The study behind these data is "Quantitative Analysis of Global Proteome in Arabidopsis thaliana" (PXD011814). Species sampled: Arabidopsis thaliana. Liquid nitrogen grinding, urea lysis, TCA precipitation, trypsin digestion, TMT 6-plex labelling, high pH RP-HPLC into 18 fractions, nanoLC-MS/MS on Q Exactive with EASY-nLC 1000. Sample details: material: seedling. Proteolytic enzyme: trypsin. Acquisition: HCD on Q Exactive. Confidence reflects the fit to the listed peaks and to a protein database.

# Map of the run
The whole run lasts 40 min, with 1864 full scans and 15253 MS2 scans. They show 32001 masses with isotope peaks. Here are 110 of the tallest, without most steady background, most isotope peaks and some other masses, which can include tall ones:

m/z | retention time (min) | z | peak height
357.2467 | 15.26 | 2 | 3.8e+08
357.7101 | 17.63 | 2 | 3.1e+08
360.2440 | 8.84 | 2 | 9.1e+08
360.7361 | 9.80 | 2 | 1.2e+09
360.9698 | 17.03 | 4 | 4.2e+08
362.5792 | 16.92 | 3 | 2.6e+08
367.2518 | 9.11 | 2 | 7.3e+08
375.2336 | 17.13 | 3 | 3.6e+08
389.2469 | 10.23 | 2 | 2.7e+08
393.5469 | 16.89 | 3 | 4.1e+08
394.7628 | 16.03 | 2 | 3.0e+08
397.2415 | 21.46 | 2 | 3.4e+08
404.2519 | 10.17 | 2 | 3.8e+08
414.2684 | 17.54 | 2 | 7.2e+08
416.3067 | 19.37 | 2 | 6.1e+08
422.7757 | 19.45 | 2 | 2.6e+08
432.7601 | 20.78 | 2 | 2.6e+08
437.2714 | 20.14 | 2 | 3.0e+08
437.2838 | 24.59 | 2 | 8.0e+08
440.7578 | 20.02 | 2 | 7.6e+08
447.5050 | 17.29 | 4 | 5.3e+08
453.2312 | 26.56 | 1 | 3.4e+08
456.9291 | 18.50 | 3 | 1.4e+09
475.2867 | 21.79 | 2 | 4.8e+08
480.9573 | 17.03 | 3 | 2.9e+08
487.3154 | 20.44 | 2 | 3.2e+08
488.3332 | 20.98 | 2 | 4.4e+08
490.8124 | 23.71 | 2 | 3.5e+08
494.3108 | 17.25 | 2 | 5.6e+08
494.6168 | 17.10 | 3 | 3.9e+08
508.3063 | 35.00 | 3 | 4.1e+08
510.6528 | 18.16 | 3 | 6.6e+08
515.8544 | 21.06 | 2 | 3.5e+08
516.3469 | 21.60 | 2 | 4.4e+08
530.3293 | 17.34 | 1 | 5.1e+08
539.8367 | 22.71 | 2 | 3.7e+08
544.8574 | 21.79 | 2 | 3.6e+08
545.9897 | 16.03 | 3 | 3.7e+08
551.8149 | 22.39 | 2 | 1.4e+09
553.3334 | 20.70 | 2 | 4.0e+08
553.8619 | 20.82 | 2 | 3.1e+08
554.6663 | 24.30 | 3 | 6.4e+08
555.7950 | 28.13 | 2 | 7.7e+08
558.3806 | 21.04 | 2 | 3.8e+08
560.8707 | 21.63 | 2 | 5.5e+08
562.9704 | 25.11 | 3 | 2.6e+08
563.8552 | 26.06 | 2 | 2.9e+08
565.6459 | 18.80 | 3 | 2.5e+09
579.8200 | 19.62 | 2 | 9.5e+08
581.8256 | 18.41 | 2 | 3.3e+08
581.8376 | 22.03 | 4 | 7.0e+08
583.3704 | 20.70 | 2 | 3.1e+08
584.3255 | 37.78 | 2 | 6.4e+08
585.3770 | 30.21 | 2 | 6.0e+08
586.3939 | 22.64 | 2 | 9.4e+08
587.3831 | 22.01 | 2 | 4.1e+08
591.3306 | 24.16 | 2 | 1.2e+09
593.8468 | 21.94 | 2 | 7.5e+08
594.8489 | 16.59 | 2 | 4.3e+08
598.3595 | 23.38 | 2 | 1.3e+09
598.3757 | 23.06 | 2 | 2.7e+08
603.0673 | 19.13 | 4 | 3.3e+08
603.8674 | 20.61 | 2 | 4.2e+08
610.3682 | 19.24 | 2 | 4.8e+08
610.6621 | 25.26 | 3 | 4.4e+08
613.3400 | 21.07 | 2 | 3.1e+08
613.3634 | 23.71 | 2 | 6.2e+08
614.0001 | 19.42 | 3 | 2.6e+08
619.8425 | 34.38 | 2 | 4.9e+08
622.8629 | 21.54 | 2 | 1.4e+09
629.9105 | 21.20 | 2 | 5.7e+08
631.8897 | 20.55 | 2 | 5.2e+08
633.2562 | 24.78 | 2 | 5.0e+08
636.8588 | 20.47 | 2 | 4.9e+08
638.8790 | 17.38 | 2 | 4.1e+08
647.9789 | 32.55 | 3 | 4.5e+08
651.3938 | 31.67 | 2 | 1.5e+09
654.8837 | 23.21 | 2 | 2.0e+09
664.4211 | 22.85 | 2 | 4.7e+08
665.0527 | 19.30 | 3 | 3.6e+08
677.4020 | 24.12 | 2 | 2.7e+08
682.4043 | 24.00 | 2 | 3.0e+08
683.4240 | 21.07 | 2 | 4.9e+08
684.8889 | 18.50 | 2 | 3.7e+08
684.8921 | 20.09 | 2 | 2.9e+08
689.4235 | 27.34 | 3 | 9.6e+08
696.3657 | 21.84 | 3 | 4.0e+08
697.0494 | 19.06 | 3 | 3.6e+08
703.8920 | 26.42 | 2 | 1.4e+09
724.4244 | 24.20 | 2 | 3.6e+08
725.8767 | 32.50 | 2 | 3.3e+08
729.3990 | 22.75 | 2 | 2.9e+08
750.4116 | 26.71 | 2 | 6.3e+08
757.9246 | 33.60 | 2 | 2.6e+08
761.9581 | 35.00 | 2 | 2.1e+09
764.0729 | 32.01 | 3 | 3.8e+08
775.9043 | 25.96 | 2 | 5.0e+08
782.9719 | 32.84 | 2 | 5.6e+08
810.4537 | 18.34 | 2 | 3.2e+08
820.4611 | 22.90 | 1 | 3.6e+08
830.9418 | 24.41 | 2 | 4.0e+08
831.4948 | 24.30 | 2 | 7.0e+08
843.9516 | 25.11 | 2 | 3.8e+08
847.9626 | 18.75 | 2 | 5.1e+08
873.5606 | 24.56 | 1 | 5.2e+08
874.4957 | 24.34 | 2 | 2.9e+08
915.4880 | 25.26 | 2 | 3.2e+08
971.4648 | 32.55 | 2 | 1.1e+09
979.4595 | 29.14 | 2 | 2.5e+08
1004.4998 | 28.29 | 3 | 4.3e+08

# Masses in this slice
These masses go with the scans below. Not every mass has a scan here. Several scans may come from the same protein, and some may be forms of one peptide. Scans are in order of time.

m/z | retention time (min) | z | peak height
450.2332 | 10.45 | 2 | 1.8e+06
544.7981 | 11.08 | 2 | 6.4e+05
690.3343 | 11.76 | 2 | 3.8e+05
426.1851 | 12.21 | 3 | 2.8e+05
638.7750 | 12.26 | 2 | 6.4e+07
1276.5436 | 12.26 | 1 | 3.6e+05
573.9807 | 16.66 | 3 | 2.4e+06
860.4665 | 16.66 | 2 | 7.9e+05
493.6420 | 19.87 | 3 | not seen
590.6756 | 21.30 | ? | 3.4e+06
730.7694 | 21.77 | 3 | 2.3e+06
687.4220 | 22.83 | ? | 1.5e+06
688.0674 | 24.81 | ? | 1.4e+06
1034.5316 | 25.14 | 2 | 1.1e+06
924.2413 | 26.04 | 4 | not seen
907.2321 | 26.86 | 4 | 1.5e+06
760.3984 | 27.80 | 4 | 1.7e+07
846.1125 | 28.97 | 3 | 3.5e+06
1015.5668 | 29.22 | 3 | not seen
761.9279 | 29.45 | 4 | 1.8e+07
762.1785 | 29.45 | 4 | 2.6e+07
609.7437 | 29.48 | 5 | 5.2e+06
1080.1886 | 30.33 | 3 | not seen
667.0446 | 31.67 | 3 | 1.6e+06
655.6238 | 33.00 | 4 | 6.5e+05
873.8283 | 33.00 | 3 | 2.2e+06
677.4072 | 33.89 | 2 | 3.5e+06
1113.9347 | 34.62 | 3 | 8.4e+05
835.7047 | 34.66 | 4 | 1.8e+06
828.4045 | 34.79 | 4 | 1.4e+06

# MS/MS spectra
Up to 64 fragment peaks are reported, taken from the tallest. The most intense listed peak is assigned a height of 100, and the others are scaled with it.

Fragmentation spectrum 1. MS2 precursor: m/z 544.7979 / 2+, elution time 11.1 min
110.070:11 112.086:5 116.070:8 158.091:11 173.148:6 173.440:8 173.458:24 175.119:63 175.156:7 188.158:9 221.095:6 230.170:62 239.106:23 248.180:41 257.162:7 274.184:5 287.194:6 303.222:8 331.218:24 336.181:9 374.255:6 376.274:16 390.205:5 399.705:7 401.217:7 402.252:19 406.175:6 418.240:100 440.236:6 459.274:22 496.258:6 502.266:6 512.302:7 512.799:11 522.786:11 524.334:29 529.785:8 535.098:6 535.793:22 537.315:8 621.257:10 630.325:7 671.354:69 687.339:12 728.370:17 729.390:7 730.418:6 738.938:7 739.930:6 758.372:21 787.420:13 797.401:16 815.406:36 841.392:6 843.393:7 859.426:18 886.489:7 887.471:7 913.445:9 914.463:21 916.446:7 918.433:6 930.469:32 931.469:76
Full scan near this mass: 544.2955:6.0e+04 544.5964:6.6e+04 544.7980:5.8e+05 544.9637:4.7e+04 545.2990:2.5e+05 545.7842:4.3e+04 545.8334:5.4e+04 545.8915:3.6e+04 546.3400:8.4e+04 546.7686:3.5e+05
Best hit: (+229.16)-TAGPN(+0.98)GSVR
Estimated confidence: 0.99
From: Peroxidase 57 (PER57, Q43729)
Identified fragments: 175.119 -> y1, 274.184 -> y2, 418.240 -> y4, 630.325 -> y6, 687.339 -> y7, 758.372 -> y8, 331.218 -> b1, 402.252 -> b2, 459.274 -> b3, 671.354 -> b5, 728.370 -> b6, 815.406 -> b7, 914.463 -> b8, 158.091 -> y1-NH3, 257.162 -> y2-NH3, 401.217 -> y4-NH3, 797.401 -> b7-H2O, 303.222 -> a1, 374.255 -> a2, 535.793 -> precursor-H2O(2+), 112.086 -> Imm-R-NH3, 230.170 -> tag ion

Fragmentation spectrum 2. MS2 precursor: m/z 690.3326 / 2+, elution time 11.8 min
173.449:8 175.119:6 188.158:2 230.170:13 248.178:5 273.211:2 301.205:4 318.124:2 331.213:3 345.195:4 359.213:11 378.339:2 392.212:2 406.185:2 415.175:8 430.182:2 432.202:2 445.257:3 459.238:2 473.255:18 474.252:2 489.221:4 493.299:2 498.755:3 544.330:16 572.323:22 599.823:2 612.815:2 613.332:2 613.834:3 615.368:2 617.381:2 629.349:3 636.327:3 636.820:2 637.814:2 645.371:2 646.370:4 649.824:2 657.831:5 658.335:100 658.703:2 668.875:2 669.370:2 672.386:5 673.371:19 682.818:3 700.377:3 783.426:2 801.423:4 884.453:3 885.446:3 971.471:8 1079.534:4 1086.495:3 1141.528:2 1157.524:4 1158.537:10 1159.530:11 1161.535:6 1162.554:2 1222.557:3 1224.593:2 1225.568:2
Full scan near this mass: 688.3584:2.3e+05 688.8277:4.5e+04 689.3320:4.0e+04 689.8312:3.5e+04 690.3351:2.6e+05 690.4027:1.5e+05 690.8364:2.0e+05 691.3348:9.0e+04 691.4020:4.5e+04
Best hit: (+229.16)-DGAVQTM(+15.99)PC(+57.02)R
Estimated confidence: 0.99
From: Protein PLASTID MOVEMENT IMPAIRED 1 (PMI1, Q9C8E6)
Identified fragments: 175.119 -> y1, 432.202 -> y3, 345.195 -> b1, 473.255 -> b3, 572.323 -> b4, 700.377 -> b5, 801.423 -> b6, 318.124 -> y2-NH3, 415.175 -> y3-NH3, 971.471 -> y9-CH4SO, 783.426 -> b6-H2O, 445.257 -> a3, 544.330 -> a4, 672.386 -> a5, 658.335 -> precursor-CH4SO(2+), 230.170 -> tag ion

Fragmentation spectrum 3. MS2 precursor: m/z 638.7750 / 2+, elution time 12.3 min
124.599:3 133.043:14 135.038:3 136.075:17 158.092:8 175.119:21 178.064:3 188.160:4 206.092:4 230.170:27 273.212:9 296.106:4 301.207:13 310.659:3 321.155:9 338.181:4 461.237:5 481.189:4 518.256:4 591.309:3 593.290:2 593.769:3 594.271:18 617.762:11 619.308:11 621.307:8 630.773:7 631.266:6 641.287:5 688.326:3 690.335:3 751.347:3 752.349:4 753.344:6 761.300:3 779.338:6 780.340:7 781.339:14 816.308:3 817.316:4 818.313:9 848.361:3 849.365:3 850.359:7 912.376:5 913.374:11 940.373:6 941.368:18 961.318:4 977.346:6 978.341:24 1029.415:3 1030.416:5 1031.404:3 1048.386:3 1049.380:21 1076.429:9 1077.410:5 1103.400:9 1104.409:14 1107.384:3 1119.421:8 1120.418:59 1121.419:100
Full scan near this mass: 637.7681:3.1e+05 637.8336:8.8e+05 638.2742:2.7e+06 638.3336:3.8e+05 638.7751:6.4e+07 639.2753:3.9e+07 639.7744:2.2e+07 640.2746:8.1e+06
Best hit: (+229.16)-AC(+57.02)GTC(+57.02)C(+57.02)YR
Estimated confidence: 0.99
From: Gibberellin-regulated protein 1 (GASA1, P46689)
Identified fragments: 175.119 -> y1, 338.181 -> y2, 816.308 -> y6, 301.207 -> b1, 461.237 -> b2, 518.256 -> b3, 619.308 -> b4, 779.338 -> b5, 158.092 -> y1-NH3, 321.155 -> y2-NH3, 481.189 -> y3-NH3, 273.212 -> a1, 591.309 -> a4, 751.347 -> a5, 133.043 -> Imm-C(cam), 136.075 -> Imm-Y, 230.170 -> tag ion

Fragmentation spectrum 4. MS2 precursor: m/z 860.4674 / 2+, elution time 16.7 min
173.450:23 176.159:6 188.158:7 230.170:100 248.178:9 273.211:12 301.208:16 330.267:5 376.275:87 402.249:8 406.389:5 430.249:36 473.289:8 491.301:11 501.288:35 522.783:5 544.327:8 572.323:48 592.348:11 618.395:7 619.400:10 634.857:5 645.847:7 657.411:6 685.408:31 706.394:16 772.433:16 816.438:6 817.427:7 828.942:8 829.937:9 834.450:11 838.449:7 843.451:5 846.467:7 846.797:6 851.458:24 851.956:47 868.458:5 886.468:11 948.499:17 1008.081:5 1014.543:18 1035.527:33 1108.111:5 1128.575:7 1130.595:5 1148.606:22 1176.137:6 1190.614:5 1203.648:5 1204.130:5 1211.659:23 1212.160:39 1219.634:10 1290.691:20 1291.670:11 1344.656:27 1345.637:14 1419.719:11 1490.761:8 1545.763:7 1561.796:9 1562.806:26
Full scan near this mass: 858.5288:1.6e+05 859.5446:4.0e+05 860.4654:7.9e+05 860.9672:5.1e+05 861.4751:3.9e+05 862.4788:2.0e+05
Best hit: (+229.16)-AEAALSNQNTDK(+229.16)
Estimated confidence: 0.99
From: ALBINO3-like protein 1, chloroplastic (ALB4, Q9FYL3)
Identified fragments: 376.275 -> y1, 491.301 -> y2, 592.348 -> y3, 706.394 -> y4, 834.450 -> y5, 948.499 -> y6, 1035.527 -> y7, 1148.606 -> y8, 1219.634 -> y9, 1290.691 -> y10, 645.847 -> y10(2+), 1419.719 -> y11, 301.208 -> b1, 430.249 -> b2, 501.288 -> b3, 572.323 -> b4, 685.408 -> b5, 772.433 -> b6, 886.468 -> b7, 1014.543 -> b8, 1128.575 -> b9, 1344.656 -> b11, 816.438 -> y5-H2O, 817.427 -> y5-NH3, 1130.595 -> y8-H2O, 868.458 -> b7-H2O, 273.211 -> a1, 402.249 -> a2, 473.289 -> a3, 544.327 -> a4, 657.411 -> a5, 851.458 -> precursor-H2O(2+), 851.956 -> precursor-NH3(2+), 230.170 -> tag ion

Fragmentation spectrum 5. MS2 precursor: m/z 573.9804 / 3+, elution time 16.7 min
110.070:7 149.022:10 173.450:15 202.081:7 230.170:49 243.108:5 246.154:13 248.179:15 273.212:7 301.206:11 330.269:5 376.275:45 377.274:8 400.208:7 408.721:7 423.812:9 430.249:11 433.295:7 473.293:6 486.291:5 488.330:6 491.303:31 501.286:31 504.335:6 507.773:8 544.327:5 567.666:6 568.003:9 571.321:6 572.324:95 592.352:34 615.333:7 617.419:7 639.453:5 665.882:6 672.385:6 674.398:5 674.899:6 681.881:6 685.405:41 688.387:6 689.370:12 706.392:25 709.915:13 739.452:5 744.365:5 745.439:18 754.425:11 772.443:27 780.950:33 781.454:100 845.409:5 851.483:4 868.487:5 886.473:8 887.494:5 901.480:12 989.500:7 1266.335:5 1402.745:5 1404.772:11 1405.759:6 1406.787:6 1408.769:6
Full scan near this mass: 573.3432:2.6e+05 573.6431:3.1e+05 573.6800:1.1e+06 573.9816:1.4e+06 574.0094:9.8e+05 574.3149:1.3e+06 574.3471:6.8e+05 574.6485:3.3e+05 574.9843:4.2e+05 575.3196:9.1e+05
The same neutral mass as scan 4, at another charge and at about the same time. The peaks in common include scan 4's b4, b5, b6, b7, y1, y2, y3 and y4.
Best hit: (+229.16)-AEAALSNQNTDK(+229.16)
Estimated confidence: 0.99
From: ALBINO3-like protein 1, chloroplastic (ALB4, Q9FYL3)
Identified fragments: 376.275 -> y1, 491.303 -> y2, 246.154 -> y2(2+), 592.352 -> y3, 706.392 -> y4, 301.206 -> b1, 430.249 -> b2, 501.286 -> b3, 572.324 -> b4, 685.405 -> b5, 772.443 -> b6, 886.473 -> b7, 688.387 -> y4-H2O, 689.370 -> y4-NH3, 408.721 -> y5-H2O(2+), 754.425 -> b6-H2O, 273.212 -> a1, 473.293 -> a3, 544.327 -> a4, 202.081 -> SN internal, 243.108 -> NQ internal, 230.170 -> tag ion

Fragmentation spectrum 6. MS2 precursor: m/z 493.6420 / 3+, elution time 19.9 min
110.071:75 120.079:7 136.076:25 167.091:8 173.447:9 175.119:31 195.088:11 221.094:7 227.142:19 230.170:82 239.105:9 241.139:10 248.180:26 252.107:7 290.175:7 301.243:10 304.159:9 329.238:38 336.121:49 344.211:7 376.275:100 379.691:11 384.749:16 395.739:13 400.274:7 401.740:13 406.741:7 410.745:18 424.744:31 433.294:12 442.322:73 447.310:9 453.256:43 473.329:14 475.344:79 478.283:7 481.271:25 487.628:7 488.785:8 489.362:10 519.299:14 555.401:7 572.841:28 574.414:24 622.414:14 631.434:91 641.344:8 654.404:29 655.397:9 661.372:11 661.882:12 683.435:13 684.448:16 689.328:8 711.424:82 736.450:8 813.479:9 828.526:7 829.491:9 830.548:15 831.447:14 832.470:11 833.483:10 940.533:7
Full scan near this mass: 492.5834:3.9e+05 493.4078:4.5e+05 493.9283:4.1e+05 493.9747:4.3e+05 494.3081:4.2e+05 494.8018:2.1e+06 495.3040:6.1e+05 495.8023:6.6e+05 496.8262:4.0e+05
Best hit: (+229.16)-VLLSWFAGK(+229.16)
Estimated confidence: 0.65
Not ruled out: (+229.16)-VLVEYRNK(+229.16) (prob. 0.05)
The fragments do not clearly separate these candidates.
From: Probable polyamine oxidase 5 (PAO5, Q9SU79), if the peptide is right
Identified fragments under the best match: 376.275 -> y1, 433.294 -> y2, 519.299 -> y7(2+), 329.238 -> b1, 442.322 -> b2, 555.401 -> b3, 828.526 -> b5, 301.243 -> a1, 120.079 -> Imm-F, 230.170 -> tag ion

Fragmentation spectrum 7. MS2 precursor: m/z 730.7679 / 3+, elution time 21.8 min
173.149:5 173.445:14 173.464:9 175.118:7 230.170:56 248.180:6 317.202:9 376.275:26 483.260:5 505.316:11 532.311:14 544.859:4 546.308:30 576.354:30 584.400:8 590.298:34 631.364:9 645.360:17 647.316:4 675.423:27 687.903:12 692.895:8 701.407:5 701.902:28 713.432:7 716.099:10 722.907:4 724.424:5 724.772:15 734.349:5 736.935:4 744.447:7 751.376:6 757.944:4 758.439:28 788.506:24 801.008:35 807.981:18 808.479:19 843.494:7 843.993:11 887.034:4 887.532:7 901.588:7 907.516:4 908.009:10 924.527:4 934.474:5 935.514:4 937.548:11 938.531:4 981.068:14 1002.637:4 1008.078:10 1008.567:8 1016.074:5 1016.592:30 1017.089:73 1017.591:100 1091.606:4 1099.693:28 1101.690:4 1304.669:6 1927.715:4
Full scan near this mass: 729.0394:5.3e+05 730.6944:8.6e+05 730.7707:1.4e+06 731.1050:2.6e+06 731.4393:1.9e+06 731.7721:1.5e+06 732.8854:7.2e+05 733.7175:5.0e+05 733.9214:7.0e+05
Best hit: (+229.16)-STGDGSK(+229.16)PTILVAEK(+229.16)
Estimated confidence: 0.99
From: D-3-phosphoglycerate dehydrogenase 1, chloroplastic (PGDH1, O49485)
Identified fragments: 376.275 -> y1, 505.316 -> y2, 576.354 -> y3, 675.423 -> y4, 788.506 -> y5, 901.588 -> y6, 1002.637 -> y7, 1099.693 -> y8, 801.008 -> y11(2+), 887.034 -> y13(2+), 937.548 -> y14(2+), 317.202 -> b1, 590.298 -> b4, 647.316 -> b5, 734.349 -> b6, 1091.606 -> b7, 546.308 -> b7(2+), 645.360 -> b9(2+), 701.902 -> b10(2+), 758.439 -> b11(2+), 807.981 -> b12(2+), 843.494 -> b13(2+), 908.009 -> b14(2+), 692.895 -> b10-H2O(2+), 724.772 -> precursor-H2O(3+), 230.170 -> tag ion, 808.479 -> b12(2+) isotope, 843.993 -> b13(2+) isotope, 887.532 -> y13(2+) isotope

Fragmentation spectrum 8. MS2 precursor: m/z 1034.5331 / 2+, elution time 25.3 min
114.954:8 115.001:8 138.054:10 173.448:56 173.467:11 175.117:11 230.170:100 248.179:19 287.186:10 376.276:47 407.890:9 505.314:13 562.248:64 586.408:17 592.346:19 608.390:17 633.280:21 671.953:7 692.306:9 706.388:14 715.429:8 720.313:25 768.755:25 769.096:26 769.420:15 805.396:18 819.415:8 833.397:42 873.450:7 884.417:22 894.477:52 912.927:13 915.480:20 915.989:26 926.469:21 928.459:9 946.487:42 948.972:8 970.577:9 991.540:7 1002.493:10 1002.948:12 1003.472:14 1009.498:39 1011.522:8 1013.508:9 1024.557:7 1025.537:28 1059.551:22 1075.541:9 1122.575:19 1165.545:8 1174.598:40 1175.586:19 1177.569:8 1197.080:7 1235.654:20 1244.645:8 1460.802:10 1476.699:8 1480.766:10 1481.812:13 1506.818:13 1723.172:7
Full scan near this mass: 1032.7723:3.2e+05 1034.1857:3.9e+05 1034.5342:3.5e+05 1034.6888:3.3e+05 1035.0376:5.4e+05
Best hit: (+229.16)-GC(+57.02)DASLLIDSTNSEK(+229.16)
Estimated confidence: 0.99
From: Peroxidase 57 (PER57, Q43729)
Identified fragments: 376.276 -> y1, 505.314 -> y2, 592.346 -> y3, 706.388 -> y4, 894.477 -> y6, 1009.498 -> y7, 1122.575 -> y8, 1235.654 -> y9, 1506.818 -> y12, 287.186 -> b1, 562.248 -> b3, 633.280 -> b4, 720.313 -> b5, 833.397 -> b6, 946.487 -> b7, 1059.551 -> b8, 1174.598 -> b9, 1476.699 -> b12, 928.459 -> b7-H2O, 805.396 -> a6, 1025.537 -> precursor-H2O(2+), 230.170 -> tag ion

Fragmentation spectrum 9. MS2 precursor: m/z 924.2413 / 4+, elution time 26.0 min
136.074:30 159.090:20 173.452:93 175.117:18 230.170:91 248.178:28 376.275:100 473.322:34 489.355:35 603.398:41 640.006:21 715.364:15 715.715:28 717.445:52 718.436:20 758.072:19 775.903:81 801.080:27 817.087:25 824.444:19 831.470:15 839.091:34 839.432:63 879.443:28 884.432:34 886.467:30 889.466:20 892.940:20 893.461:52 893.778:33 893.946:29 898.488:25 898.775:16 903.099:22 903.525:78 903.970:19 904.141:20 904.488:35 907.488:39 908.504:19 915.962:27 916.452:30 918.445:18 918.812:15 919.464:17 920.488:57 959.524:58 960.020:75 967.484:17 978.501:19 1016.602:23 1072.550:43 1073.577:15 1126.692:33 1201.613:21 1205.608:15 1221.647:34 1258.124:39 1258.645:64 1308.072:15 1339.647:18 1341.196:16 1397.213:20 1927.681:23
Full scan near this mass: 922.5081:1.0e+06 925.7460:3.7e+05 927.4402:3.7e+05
Best hit: (+229.16)-K(+229.16)DEVK(+229.16)EENEEPEQENYLWNNIK(+229.16)
Estimated confidence: 0.99
From: Uncharacterized protein (At1g80030, A0A654EVN8)
Identified fragments: 376.275 -> y1, 489.355 -> y2, 603.398 -> y3, 717.445 -> y4, 903.525 -> y5, 1016.602 -> y6, 775.903 -> y10(2+), 959.524 -> b10(2+), 640.006 -> b10(3+), 1072.550 -> b12(2+), 715.364 -> b12(3+), 758.072 -> b13(3+), 801.080 -> b14(3+), 1258.124 -> b15(2+), 839.091 -> b15(3+), 1339.647 -> b16(2+), 893.461 -> b16(3+), 886.467 -> b9-NH3(2+), 136.074 -> Imm-Y, 159.090 -> Imm-W, 230.170 -> tag ion, 839.432 -> b15(3+) isotope, 960.020 -> b10(2+) isotope

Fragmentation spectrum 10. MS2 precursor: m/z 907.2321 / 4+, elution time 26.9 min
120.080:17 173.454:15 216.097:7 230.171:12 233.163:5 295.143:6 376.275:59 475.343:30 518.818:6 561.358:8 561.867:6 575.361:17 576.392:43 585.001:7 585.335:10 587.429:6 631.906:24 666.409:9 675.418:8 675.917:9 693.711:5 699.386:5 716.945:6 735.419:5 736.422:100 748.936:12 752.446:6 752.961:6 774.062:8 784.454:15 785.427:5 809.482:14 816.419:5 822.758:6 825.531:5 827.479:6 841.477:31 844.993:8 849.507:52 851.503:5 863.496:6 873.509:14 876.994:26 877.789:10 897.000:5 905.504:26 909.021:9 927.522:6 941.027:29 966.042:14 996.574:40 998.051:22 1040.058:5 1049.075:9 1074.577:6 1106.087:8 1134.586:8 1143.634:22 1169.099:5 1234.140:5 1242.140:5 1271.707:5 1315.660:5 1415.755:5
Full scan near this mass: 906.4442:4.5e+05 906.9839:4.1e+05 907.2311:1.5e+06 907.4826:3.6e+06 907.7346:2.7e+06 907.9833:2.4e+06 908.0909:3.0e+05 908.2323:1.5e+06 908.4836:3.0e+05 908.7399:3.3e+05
Best hit: (+229.16)-K(+229.16)HTGPGILSM(+15.99)ANAGANTN(+0.98)GSQFFIC(+57.02)TVK(+229.16)
Estimated confidence: 0.90
From: Peptidyl-prolyl cis-trans isomerase CYP18-3 (CYP18-3, P34790) (or a close relative)
Identified fragments: 376.275 -> y1, 475.343 -> y2, 576.392 -> y3, 736.422 -> y4, 849.507 -> y5, 996.574 -> y6, 1143.634 -> y7, 1271.707 -> y8, 1415.755 -> y10, 816.419 -> y12(2+), 587.429 -> b1, 825.531 -> b3, 518.818 -> b6(2+), 575.361 -> b7(2+), 631.906 -> b8(2+), 675.418 -> b9(2+), 748.936 -> b10(2+), 784.454 -> b11(2+), 841.477 -> b12(2+), 876.994 -> b13(2+), 585.001 -> b13(3+), 905.504 -> b14(2+), 941.027 -> b15(2+), 998.051 -> b16(2+), 699.386 -> b17(3+), 1106.087 -> b18(2+), 1134.586 -> b19(2+), 1242.140 -> b21(2+), 1315.660 -> b22(2+), 666.409 -> b9-H2O(2+), 897.000 -> b14-NH3(2+), 1040.058 -> b17-NH3(2+), 1169.099 -> b20-H2O(2+), 216.097 -> NT internal, 295.143 -> FF internal, 120.080 -> Imm-F, 230.171 -> tag ion, 585.335 -> b13(3+) isotope, 675.917 -> b9(2+) isotope

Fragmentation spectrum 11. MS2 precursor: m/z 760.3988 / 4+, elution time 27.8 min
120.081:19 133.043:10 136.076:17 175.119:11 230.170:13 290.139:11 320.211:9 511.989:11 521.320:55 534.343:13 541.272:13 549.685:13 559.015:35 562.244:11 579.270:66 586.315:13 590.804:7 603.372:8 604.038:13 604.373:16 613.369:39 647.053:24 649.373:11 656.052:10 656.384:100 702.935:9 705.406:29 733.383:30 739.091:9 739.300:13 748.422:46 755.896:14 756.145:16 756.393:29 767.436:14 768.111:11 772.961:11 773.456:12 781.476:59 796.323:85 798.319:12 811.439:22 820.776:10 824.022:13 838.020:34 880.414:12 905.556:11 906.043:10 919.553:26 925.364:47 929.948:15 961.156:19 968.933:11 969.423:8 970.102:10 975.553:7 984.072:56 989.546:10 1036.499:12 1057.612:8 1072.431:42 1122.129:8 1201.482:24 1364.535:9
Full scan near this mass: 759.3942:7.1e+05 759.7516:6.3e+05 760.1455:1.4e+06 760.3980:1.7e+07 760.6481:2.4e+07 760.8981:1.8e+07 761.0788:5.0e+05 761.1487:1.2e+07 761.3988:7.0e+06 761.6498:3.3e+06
Best hit: (+229.16)-VGPRPEK(+229.16)PIEIYEFEGC(+57.02)PFC(+57.02)R
Estimated confidence: 0.99
From: GST N-terminal domain-containing protein (Q8LAP7)
Identified fragments: 175.119 -> y1, 579.270 -> y4, 290.139 -> y4(2+), 739.300 -> y5, 796.323 -> y6, 925.364 -> y7, 1072.431 -> y8, 1201.482 -> y9, 1364.535 -> y10, 320.211 -> b4(2+), 781.476 -> b10(2+), 521.320 -> b10(3+), 838.020 -> b11(2+), 559.015 -> b11(3+), 919.553 -> b12(2+), 613.369 -> b12(3+), 984.072 -> b13(2+), 656.384 -> b13(3+), 1057.612 -> b14(2+), 705.406 -> b14(3+), 1122.129 -> b15(2+), 748.422 -> b15(3+), 820.776 -> b17(3+), 562.244 -> y4-NH3, 603.372 -> b7-NH3(2+), 772.961 -> b10-NH3(2+), 975.553 -> b13-NH3(2+), 755.896 -> precursor-H2O(4+), 756.145 -> precursor-NH3(4+), 120.081 -> Imm-F, 133.043 -> Imm-C(cam), 136.076 -> Imm-Y, 230.170 -> tag ion, 756.393 -> precursor-NH3(4+) isotope, 773.456 -> b10-NH3(2+) isotope

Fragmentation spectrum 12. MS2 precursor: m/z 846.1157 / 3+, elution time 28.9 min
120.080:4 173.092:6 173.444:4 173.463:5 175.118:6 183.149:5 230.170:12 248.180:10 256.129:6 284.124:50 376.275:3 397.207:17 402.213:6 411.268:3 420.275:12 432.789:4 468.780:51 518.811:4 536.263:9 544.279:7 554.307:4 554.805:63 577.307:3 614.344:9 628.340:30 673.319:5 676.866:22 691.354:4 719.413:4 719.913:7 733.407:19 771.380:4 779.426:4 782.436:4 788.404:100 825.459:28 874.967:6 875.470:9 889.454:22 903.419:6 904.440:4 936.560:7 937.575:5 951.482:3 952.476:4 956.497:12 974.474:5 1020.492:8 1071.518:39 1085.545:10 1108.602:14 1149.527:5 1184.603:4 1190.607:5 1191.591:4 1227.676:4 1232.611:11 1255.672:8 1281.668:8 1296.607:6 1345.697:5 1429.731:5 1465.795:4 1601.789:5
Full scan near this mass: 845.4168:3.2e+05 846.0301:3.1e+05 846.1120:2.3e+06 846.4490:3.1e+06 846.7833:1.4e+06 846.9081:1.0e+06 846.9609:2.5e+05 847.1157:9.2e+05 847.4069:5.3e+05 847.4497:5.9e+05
Best hit: (+229.16)-K(+229.16)FSN(+0.98)GDFPLPADPNSAPFR
Estimated confidence: 0.99
From: UDP-glycosyltransferase 74B1 (UGT74B1, O48676)
Identified fragments: 175.118 -> y1, 577.307 -> y5, 691.354 -> y6, 788.404 -> y7, 974.474 -> y9, 1071.518 -> y10, 536.263 -> y10(2+), 1184.603 -> y11, 1281.668 -> y12, 411.268 -> b3(2+), 936.560 -> b4, 468.780 -> b4(2+), 1108.602 -> b6, 554.805 -> b6(2+), 1255.672 -> b7, 628.340 -> b7(2+), 676.866 -> b8(2+), 1465.795 -> b9, 733.407 -> b9(2+), 874.967 -> b12(2+), 402.213 -> y3-NH3, 771.380 -> y7-NH3, 1227.676 -> a7, 256.129 -> SAP internal, 284.124 -> PAD internal, 397.207 -> LPAD internal, 120.080 -> Imm-F, 230.170 -> tag ion, 875.470 -> b12(2+) isotope

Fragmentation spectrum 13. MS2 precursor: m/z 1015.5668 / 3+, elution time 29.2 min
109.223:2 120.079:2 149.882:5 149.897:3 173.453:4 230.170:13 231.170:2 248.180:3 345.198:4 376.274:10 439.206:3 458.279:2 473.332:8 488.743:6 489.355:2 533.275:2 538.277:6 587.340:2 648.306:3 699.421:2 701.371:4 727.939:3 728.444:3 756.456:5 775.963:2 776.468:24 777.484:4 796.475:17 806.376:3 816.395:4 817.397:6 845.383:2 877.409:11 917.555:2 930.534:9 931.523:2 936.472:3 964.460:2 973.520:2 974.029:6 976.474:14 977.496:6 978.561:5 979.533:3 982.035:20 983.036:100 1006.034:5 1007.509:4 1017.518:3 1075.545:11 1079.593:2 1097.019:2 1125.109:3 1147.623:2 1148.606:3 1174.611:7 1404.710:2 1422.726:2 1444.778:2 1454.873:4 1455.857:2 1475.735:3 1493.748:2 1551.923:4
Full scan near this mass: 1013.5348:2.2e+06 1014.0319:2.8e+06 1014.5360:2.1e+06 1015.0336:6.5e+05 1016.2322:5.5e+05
Best hit: (+229.16)-TSDDTGAVVVFTAPPGFK(+229.16)PPEPK(+229.16)
Estimated confidence: 0.99
From: GST N-terminal domain-containing protein (Q8LAP7)
Identified fragments: 376.274 -> y1, 473.332 -> y2, 699.421 -> y4, 796.475 -> y5, 1454.873 -> y9, 727.939 -> y9(2+), 1551.923 -> y10, 776.468 -> y10(2+), 533.275 -> b3, 648.306 -> b4, 806.376 -> b6, 877.409 -> b7, 976.474 -> b8, 1075.545 -> b9, 1174.611 -> b10, 1422.726 -> b12, 1125.109 -> b18(2+), 1404.710 -> b12-H2O, 756.456 -> PPGFK(+229.16) internal, 120.079 -> Imm-F, 230.170 -> tag ion, 728.444 -> y9(2+) isotope

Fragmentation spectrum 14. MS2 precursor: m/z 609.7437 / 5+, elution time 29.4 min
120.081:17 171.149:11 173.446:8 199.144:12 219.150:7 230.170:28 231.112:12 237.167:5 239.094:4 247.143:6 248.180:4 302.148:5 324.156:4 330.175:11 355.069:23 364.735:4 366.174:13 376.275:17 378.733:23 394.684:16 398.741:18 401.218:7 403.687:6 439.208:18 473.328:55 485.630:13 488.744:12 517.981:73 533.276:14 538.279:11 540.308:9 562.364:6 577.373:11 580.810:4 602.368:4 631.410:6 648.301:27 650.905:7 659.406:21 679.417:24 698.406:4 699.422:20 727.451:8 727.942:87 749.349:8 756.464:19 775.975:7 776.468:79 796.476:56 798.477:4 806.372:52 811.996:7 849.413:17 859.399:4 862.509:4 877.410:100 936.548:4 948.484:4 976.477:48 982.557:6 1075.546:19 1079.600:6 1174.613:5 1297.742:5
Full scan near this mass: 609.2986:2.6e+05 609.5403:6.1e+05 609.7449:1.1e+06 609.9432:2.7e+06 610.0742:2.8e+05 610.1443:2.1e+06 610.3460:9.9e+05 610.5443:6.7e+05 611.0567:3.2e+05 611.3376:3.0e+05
The same neutral mass as scan 13, in a different charge state and at about the same time. The peaks in common include scan 13's b9, b10, y1, y2, y4, y5, y9(2+) and y10(2+).
Best hit: (+229.16)-TSDDTGAVVVFTAPPGFK(+229.16)PPEPK(+229.16)
Estimated confidence: 0.99
From: GST N-terminal domain-containing protein (Q8LAP7)
Identified fragments: 376.275 -> y1, 473.328 -> y2, 237.167 -> y2(2+), 602.368 -> y3, 699.422 -> y4, 796.476 -> y5, 398.741 -> y5(2+), 577.373 -> y6(2+), 650.905 -> y7(2+), 679.417 -> y8(2+), 727.942 -> y9(2+), 485.630 -> y9(3+), 776.468 -> y10(2+), 517.981 -> y10(3+), 862.509 -> y12(2+), 533.276 -> b3, 648.301 -> b4, 749.349 -> b5, 806.372 -> b6, 877.410 -> b7, 976.477 -> b8, 1075.546 -> b9, 1174.613 -> b10, 859.399 -> b7-H2O, 849.413 -> a7, 948.484 -> a8, 171.149 -> VV-CO internal, 199.144 -> VV internal, 219.150 -> VF-CO internal, 247.143 -> VF internal, 302.148 -> PGF internal, 324.156 -> PPE internal, 659.406 -> PGFK(+229.16) internal, 756.464 -> PPGFK(+229.16) internal, 120.081 -> Imm-F, 230.170 -> tag ion

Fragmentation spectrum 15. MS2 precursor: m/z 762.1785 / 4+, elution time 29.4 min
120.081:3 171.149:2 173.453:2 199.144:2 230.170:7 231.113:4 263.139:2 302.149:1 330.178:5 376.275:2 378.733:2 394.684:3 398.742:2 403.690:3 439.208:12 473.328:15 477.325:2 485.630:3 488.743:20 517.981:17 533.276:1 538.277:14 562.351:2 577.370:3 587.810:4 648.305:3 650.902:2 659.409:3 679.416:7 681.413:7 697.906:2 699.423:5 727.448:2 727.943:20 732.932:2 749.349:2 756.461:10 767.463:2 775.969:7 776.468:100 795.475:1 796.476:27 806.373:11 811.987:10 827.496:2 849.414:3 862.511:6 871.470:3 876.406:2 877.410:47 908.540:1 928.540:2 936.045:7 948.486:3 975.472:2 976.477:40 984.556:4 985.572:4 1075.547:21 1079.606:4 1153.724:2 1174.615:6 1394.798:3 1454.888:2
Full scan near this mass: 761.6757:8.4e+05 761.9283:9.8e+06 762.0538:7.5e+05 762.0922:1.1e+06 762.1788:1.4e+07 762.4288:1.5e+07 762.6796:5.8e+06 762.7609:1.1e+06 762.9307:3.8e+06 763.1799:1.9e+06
Best hit: (+229.16)-TSDDTGAVVVFTAPPGFK(+229.16)PPEPK(+229.16) as its M+1 isotope
Estimated confidence: 0.99
From: GST N-terminal domain-containing protein (Q8LAP7)
Identified fragments: 376.275 -> y1, 473.328 -> y2, 699.423 -> y4, 796.476 -> y5, 398.742 -> y5(2+), 1153.724 -> y6, 577.370 -> y6(2+), 650.902 -> y7(2+), 679.416 -> y8(2+), 1454.888 -> y9, 727.943 -> y9(2+), 485.630 -> y9(3+), 776.468 -> y10(2+), 517.981 -> y10(3+), 811.987 -> y11(2+), 862.511 -> y12(2+), 936.045 -> y13(2+), 985.572 -> y14(2+), 533.276 -> b3, 648.305 -> b4, 749.349 -> b5, 806.373 -> b6, 877.410 -> b7, 976.477 -> b8, 1075.547 -> b9, 1174.615 -> b10, 681.413 -> y4-H2O, 767.463 -> y10-H2O(2+), 849.414 -> a7, 948.486 -> a8, 171.149 -> VV-CO internal, 199.144 -> VV internal, 302.149 -> PGF internal, 562.351 -> GFK(+229.16) internal, 659.409 -> PGFK(+229.16) internal, 756.461 -> PPGFK(+229.16) internal, 120.081 -> Imm-F, 230.170 -> tag ion

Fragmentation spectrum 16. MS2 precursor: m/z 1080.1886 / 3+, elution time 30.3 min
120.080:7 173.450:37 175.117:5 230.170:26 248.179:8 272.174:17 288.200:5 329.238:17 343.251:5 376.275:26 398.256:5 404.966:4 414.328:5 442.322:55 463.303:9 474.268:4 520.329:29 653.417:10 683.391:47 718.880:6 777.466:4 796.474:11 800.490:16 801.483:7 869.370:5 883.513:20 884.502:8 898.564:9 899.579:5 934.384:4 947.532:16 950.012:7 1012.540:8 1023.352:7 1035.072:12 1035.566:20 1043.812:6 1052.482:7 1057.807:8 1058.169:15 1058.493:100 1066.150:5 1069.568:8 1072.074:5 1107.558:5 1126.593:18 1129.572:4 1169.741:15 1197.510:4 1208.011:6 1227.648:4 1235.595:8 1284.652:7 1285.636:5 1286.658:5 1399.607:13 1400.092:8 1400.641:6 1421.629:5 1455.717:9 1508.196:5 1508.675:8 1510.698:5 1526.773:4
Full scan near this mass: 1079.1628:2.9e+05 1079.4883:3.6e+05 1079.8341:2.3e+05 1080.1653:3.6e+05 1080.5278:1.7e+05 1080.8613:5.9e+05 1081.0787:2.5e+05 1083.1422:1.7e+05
Best hit: (+229.16)-VIPNFM(+15.99)C(+57.02)QGGDFTAGNGTGGESIYGSK(+229.16)
Estimated confidence: 0.99
From: Peptidyl-prolyl cis-trans isomerase CYP18-3 (CYP18-3, P34790)
Identified fragments: 376.275 -> y1, 463.303 -> y2, 520.329 -> y3, 683.391 -> y4, 796.474 -> y5, 883.513 -> y6, 1012.540 -> y7, 1069.568 -> y8, 1126.593 -> y9, 1227.648 -> y10, 1284.652 -> y11, 1455.717 -> y13, 1526.773 -> y14, 329.238 -> b1, 442.322 -> b2, 653.417 -> b4, 800.490 -> b5, 947.532 -> b6, 1107.558 -> b7, 1235.595 -> b8, 414.328 -> a2, 120.080 -> Imm-F, 230.170 -> tag ion

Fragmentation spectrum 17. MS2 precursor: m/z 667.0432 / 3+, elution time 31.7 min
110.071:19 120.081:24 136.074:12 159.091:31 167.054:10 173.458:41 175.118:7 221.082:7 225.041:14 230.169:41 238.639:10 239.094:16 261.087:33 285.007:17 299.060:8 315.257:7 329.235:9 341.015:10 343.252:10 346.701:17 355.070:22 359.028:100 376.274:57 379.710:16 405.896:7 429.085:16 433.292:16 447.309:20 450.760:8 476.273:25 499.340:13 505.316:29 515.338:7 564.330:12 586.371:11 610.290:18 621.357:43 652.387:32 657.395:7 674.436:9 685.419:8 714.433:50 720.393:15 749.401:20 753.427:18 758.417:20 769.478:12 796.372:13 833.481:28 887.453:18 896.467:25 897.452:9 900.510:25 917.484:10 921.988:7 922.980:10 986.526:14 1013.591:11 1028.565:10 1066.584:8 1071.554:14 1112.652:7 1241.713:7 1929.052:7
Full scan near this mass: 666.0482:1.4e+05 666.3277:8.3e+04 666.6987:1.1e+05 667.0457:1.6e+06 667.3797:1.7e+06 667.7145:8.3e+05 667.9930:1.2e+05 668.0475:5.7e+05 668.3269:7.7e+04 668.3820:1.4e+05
Best hit: (+229.16)-LTAAQWLVEHGMGK(+229.16)
Estimated confidence: 0.99
From: Protein PLASTID MOVEMENT IMPAIRED 1 (PMI1, Q9C8E6)
Identified fragments: 376.274 -> y1, 433.292 -> y2, 564.330 -> y3, 621.357 -> y4, 758.417 -> y5, 379.710 -> y5(2+), 887.453 -> y6, 986.526 -> y7, 343.252 -> b1, 515.338 -> b3, 586.371 -> b4, 714.433 -> b5, 900.510 -> b6, 1013.591 -> b7, 1112.652 -> b8, 1241.713 -> b9, 315.257 -> a1, 110.071 -> Imm-H, 159.091 -> Imm-W, 230.169 -> tag ion

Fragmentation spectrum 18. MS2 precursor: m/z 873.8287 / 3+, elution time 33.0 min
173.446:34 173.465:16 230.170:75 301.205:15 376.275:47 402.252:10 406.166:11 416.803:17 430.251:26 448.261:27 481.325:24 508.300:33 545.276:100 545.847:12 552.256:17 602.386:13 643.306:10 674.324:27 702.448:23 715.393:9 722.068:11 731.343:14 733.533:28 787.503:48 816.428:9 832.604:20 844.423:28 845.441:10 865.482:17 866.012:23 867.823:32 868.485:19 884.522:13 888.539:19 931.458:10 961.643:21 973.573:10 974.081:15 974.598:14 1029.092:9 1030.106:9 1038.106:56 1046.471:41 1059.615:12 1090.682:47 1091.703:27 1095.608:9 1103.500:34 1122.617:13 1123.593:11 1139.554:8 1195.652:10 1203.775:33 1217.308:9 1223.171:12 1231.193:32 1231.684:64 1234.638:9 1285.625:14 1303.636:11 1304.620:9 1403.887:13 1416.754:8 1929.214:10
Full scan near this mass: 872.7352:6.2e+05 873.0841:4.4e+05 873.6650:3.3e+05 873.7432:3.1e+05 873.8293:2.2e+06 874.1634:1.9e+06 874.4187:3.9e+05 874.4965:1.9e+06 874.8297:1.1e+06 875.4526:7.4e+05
Best hit: (+229.16)-AEN(+0.98)EGLSDGLSLIEEVK(+229.16)K(+229.16)
Estimated confidence: 0.99
From: Thylakoid lumenal 29 kDa protein, chloroplastic (TL29, P82281)
Identified fragments: 376.275 -> y1, 733.533 -> y2, 832.604 -> y3, 416.803 -> y3(2+), 961.643 -> y4, 481.325 -> y4(2+), 1090.682 -> y5, 545.847 -> y5(2+), 1203.775 -> y6, 602.386 -> y6(2+), 1403.887 -> y8, 702.448 -> y8(2+), 787.503 -> y10(2+), 888.539 -> y12(2+), 973.573 -> y14(2+), 1038.106 -> y15(2+), 1095.608 -> y16(2+), 301.205 -> b1, 430.251 -> b2, 545.276 -> b3, 674.324 -> b4, 731.343 -> b5, 844.423 -> b6, 931.458 -> b7, 1046.471 -> b8, 1103.500 -> b9, 1303.636 -> b11, 1122.617 -> b17(2+), 1029.092 -> y15-H2O(2+), 1285.625 -> b11-H2O, 402.252 -> a2, 816.428 -> a6, 867.823 -> precursor-H2O(3+), 230.170 -> tag ion, 974.081 -> y14(2+) isotope

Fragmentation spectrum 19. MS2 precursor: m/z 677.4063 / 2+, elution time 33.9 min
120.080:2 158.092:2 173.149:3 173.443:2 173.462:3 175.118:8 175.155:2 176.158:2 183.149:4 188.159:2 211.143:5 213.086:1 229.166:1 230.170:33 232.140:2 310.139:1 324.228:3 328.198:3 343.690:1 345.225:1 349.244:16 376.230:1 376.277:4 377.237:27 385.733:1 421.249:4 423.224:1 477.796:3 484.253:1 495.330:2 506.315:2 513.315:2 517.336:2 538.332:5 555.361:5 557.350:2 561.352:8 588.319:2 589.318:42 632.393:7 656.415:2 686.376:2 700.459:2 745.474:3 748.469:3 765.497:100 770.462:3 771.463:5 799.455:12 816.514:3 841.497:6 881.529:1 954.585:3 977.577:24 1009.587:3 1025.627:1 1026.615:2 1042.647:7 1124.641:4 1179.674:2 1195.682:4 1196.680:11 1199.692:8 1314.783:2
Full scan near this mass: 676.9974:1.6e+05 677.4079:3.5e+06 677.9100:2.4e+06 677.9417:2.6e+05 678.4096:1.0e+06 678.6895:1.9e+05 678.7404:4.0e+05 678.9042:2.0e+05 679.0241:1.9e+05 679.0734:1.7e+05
Best hit: (+229.16)-FPDPLPILGR
Estimated confidence: 0.99
From: N-acetyl-D-glucosamine kinase (F26G16.16, Q9S9P5)
Identified fragments: 175.118 -> y1, 232.140 -> y2, 345.225 -> y3, 555.361 -> y5, 765.497 -> y7, 977.577 -> y9, 377.237 -> b1, 589.318 -> b3, 686.376 -> b4, 799.455 -> b5, 1009.587 -> b7, 158.092 -> y1-NH3, 328.198 -> y3-NH3, 538.332 -> y5-NH3, 748.469 -> y7-NH3, 349.244 -> a1, 771.463 -> a5, 183.149 -> PL-CO internal, 211.143 -> PL internal, 213.086 -> PD internal, 310.139 -> PDP internal, 324.228 -> LPI internal, 423.224 -> PDPL internal, 120.080 -> Imm-F, 230.170 -> tag ion

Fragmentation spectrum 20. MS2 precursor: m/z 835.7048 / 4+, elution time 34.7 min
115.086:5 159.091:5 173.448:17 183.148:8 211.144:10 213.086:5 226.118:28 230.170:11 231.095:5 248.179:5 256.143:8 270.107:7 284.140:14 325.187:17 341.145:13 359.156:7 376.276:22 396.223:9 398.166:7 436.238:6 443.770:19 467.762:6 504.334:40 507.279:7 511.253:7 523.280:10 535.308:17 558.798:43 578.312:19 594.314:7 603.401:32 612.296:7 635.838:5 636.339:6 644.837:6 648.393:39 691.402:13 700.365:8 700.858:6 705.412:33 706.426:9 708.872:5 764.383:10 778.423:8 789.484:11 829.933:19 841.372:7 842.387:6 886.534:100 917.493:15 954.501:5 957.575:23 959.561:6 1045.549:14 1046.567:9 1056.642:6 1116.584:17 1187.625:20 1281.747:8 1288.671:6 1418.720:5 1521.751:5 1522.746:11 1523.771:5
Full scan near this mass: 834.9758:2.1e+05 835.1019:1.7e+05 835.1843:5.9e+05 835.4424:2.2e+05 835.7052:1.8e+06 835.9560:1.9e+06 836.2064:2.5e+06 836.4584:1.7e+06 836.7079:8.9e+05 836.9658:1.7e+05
Best hit: (+229.16)-SAFLGPDQAATEQLLATDPQVAPWVQK(+229.16)
Estimated confidence: 0.99
From: Thylakoid lumenal 29 kDa protein, chloroplastic (TL29, P82281)
Identified fragments: 376.276 -> y1, 504.334 -> y2, 603.401 -> y3, 789.484 -> y4, 886.534 -> y5, 443.770 -> y5(2+), 957.575 -> y6, 1056.642 -> y7, 1281.747 -> y9, 535.308 -> b3, 648.393 -> b4, 705.412 -> b5, 917.493 -> b7, 1045.549 -> b8, 1116.584 -> b9, 1187.625 -> b10, 1288.671 -> b11, 213.086 -> PD internal, 226.118 -> PQ internal, 256.143 -> PW-CO internal, 270.107 -> GPD internal, 284.140 -> PW internal, 325.187 -> PQV internal, 341.145 -> PDQ internal, 359.156 -> TEQ internal, 396.223 -> PQVA internal, 398.166 -> GPDQ internal, 159.091 -> Imm-W, 230.170 -> tag ion

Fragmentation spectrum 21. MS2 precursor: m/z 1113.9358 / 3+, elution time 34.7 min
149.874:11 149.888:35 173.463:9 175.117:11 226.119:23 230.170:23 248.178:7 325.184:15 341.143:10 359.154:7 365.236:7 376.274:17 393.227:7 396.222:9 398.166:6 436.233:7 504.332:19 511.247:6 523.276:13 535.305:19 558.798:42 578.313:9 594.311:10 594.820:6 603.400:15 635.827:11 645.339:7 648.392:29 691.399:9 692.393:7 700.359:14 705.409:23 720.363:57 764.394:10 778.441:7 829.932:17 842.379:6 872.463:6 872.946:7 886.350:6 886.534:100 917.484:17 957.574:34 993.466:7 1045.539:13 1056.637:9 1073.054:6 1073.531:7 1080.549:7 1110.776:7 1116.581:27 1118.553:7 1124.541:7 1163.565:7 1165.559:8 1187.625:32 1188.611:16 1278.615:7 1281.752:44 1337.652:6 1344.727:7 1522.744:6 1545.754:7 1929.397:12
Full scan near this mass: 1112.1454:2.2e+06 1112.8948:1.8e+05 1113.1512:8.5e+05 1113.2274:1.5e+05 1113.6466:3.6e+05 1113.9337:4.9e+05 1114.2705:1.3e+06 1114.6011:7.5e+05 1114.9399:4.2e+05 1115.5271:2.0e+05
Same neutral mass as scan 20, in a different charge state and at about the same time. The peaks in common include that scan's b10, y1, y2, y3, y5, y6, y7 and y9.
Best hit: (+229.16)-SAFLGPDQAATEQLLATDPQVAPWVQK(+229.16)
Estimated confidence: 0.99
From: Thylakoid lumenal 29 kDa protein, chloroplastic (TL29, P82281)
Identified fragments: 376.274 -> y1, 504.332 -> y2, 603.400 -> y3, 886.534 -> y5, 957.574 -> y6, 1056.637 -> y7, 1281.752 -> y9, 535.305 -> b3, 648.392 -> b4, 705.409 -> b5, 917.484 -> b7, 1045.539 -> b8, 1116.581 -> b9, 1187.625 -> b10, 1545.754 -> b13, 226.119 -> PQ internal, 325.184 -> PQV internal, 341.143 -> PDQ internal, 359.154 -> TEQ internal, 396.222 -> PQVA internal, 398.166 -> GPDQ internal, 230.170 -> tag ion

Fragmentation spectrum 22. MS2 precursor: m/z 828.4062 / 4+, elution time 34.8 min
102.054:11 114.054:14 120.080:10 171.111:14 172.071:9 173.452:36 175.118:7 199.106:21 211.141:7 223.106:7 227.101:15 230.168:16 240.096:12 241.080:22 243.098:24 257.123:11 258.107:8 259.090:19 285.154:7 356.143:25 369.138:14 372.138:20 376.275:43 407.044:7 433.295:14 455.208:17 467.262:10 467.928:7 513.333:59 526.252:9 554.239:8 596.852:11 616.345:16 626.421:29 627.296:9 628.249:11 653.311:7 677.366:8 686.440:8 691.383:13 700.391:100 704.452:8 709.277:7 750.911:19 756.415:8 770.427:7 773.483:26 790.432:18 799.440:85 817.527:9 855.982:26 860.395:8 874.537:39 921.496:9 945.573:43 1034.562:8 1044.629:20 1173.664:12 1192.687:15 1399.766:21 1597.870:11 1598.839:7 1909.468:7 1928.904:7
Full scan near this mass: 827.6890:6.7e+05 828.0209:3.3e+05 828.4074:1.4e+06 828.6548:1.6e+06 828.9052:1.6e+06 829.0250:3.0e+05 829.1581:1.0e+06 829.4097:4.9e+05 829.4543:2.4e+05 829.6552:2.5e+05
Best hit: (+42.01)-AEEQQNSDQSNGGNVIPTPEEVATFLHK(+229.16)
Estimated confidence: 0.99
From: Thiocyanate methyltransferase 1 (HOL1, Q0WP12)
Identified fragments: 376.275 -> y1, 513.333 -> y2, 626.421 -> y3, 773.483 -> y4, 874.537 -> y5, 945.573 -> y6, 1044.629 -> y7, 1173.664 -> y8, 1399.766 -> y10, 700.391 -> y10(2+), 467.262 -> y10(3+), 750.911 -> y11(2+), 1597.870 -> y12, 799.440 -> y12(2+), 855.982 -> y13(2+), 114.054 -> b1, 243.098 -> b2, 372.138 -> b3, 628.249 -> b5, 691.383 -> y10-H2O(2+), 790.432 -> y12-H2O(2+), 171.111 -> VA internal, 172.071 -> NG internal, 199.106 -> PT internal, 211.141 -> IP internal, 227.101 -> PE internal, 240.096 -> EQ-H2O internal, 241.080 -> EE-H2O internal, 257.123 -> QQ internal, 258.107 -> EQ internal, 259.090 -> EE internal, 356.143 -> PEE internal, 455.208 -> PEEV internal, 526.252 -> PEEVA internal, 627.296 -> PEEVAT internal, 653.311 -> PTPEEV internal, 102.054 -> Imm-E, 120.080 -> Imm-F, 230.168 -> tag ion

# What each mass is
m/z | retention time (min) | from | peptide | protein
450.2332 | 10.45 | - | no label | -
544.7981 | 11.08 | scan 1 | (+229.16)-TAGPN(+0.98)GSVR | PER57
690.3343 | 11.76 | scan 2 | (+229.16)-DGAVQTM(+15.99)PC(+57.02)R | PMI1
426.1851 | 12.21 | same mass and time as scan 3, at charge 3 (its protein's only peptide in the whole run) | (+229.16)-AC(+57.02)GTC(+57.02)C(+57.02)YR | GASA1 (rests on one peptide)
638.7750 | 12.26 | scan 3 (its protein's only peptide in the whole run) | (+229.16)-AC(+57.02)GTC(+57.02)C(+57.02)YR | GASA1 (rests on one peptide)
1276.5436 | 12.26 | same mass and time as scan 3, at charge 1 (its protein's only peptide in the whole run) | (+229.16)-AC(+57.02)GTC(+57.02)C(+57.02)YR | GASA1 (rests on one peptide)
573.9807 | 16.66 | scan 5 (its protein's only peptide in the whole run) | (+229.16)-AEAALSNQNTDK(+229.16) | ALB4 (rests on one peptide)
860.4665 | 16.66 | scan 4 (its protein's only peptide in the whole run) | (+229.16)-AEAALSNQNTDK(+229.16) | ALB4 (rests on one peptide)
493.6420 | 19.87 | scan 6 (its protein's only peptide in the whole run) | (+229.16)-VLLSWFAGK(+229.16) (uncertain) | PAO5, if the peptide is right (rests on one peptide)
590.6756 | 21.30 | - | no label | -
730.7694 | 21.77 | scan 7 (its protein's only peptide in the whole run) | (+229.16)-STGDGSK(+229.16)PTILVAEK(+229.16) | PGDH1 (rests on one peptide)
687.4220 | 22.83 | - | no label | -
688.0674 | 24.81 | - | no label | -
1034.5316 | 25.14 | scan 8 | (+229.16)-GC(+57.02)DASLLIDSTNSEK(+229.16) | PER57
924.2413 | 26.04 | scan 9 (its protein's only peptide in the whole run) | (+229.16)-K(+229.16)DEVK(+229.16)EENEEPEQENYLWNNIK(+229.16) | Uncharacterized protein (A0A654EVN8) (rests on one peptide)
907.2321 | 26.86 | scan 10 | (+229.16)-K(+229.16)HTGPGILSM(+15.99)ANAGANTN(+0.98)GSQFFIC(+57.02)TVK(+229.16) | CYP18-3 (or a close relative)
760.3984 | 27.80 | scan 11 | (+229.16)-VGPRPEK(+229.16)PIEIYEFEGC(+57.02)PFC(+57.02)R | GST N-terminal domain-containing protein (Q8LAP7)
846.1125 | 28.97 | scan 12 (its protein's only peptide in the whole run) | (+229.16)-K(+229.16)FSN(+0.98)GDFPLPADPNSAPFR | UGT74B1 (rests on one peptide)
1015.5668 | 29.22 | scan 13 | (+229.16)-TSDDTGAVVVFTAPPGFK(+229.16)PPEPK(+229.16) | GST N-terminal domain-containing protein (Q8LAP7)
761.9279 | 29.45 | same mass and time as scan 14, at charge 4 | (+229.16)-TSDDTGAVVVFTAPPGFK(+229.16)PPEPK(+229.16) | GST N-terminal domain-containing protein (Q8LAP7)
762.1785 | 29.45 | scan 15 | (+229.16)-TSDDTGAVVVFTAPPGFK(+229.16)PPEPK(+229.16) as its M+1 isotope | GST N-terminal domain-containing protein (Q8LAP7)
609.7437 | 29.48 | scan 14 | (+229.16)-TSDDTGAVVVFTAPPGFK(+229.16)PPEPK(+229.16) | GST N-terminal domain-containing protein (Q8LAP7)
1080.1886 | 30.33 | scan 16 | (+229.16)-VIPNFM(+15.99)C(+57.02)QGGDFTAGNGTGGESIYGSK(+229.16) | CYP18-3
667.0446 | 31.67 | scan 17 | (+229.16)-LTAAQWLVEHGMGK(+229.16) | PMI1
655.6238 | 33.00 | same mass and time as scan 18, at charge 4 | (+229.16)-AEN(+0.98)EGLSDGLSLIEEVK(+229.16)K(+229.16) | TL29
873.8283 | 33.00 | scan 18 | (+229.16)-AEN(+0.98)EGLSDGLSLIEEVK(+229.16)K(+229.16) | TL29
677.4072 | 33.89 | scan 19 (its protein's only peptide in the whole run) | (+229.16)-FPDPLPILGR | F26G16.16 (rests on one peptide)
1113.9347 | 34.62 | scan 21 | (+229.16)-SAFLGPDQAATEQLLATDPQVAPWVQK(+229.16) | TL29
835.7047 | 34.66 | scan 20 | (+229.16)-SAFLGPDQAATEQLLATDPQVAPWVQK(+229.16) | TL29
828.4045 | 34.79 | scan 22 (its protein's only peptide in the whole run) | (+42.01)-AEEQQNSDQSNGGNVIPTPEEVATFLHK(+229.16) | HOL1 (rests on one peptide)

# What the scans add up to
- Scans 1 and 8: 2 peptides of Peroxidase 57 (PER57, Q43729). These scans cover residues 70-93 of its 313 residues.
- Scans 2 and 17: 2 peptides of Protein PLASTID MOVEMENT IMPAIRED 1 (PMI1, Q9C8E6). These scans cover residues 173-182 and 785-798 of its 843 residues.
- Scans 10 and 16: 2 peptides of Peptidyl-prolyl cis-trans isomerase CYP18-3 (CYP18-3, P34790). These scans cover residues 63-89 and 98-125 of its 172 residues. 1 of the peptides could also come from a close relative.
- Scans 11, 13, 14 and 15: 2 peptides of GST N-terminal domain-containing protein (Q8LAP7). These scans cover residues 51-73 and 135-155 of its 339 residues.
- Scans 18, 20 and 21: 2 peptides of Thylakoid lumenal 29 kDa protein, chloroplastic (TL29, P82281). These scans cover residues 149-166 and 273-299 of its 349 residues.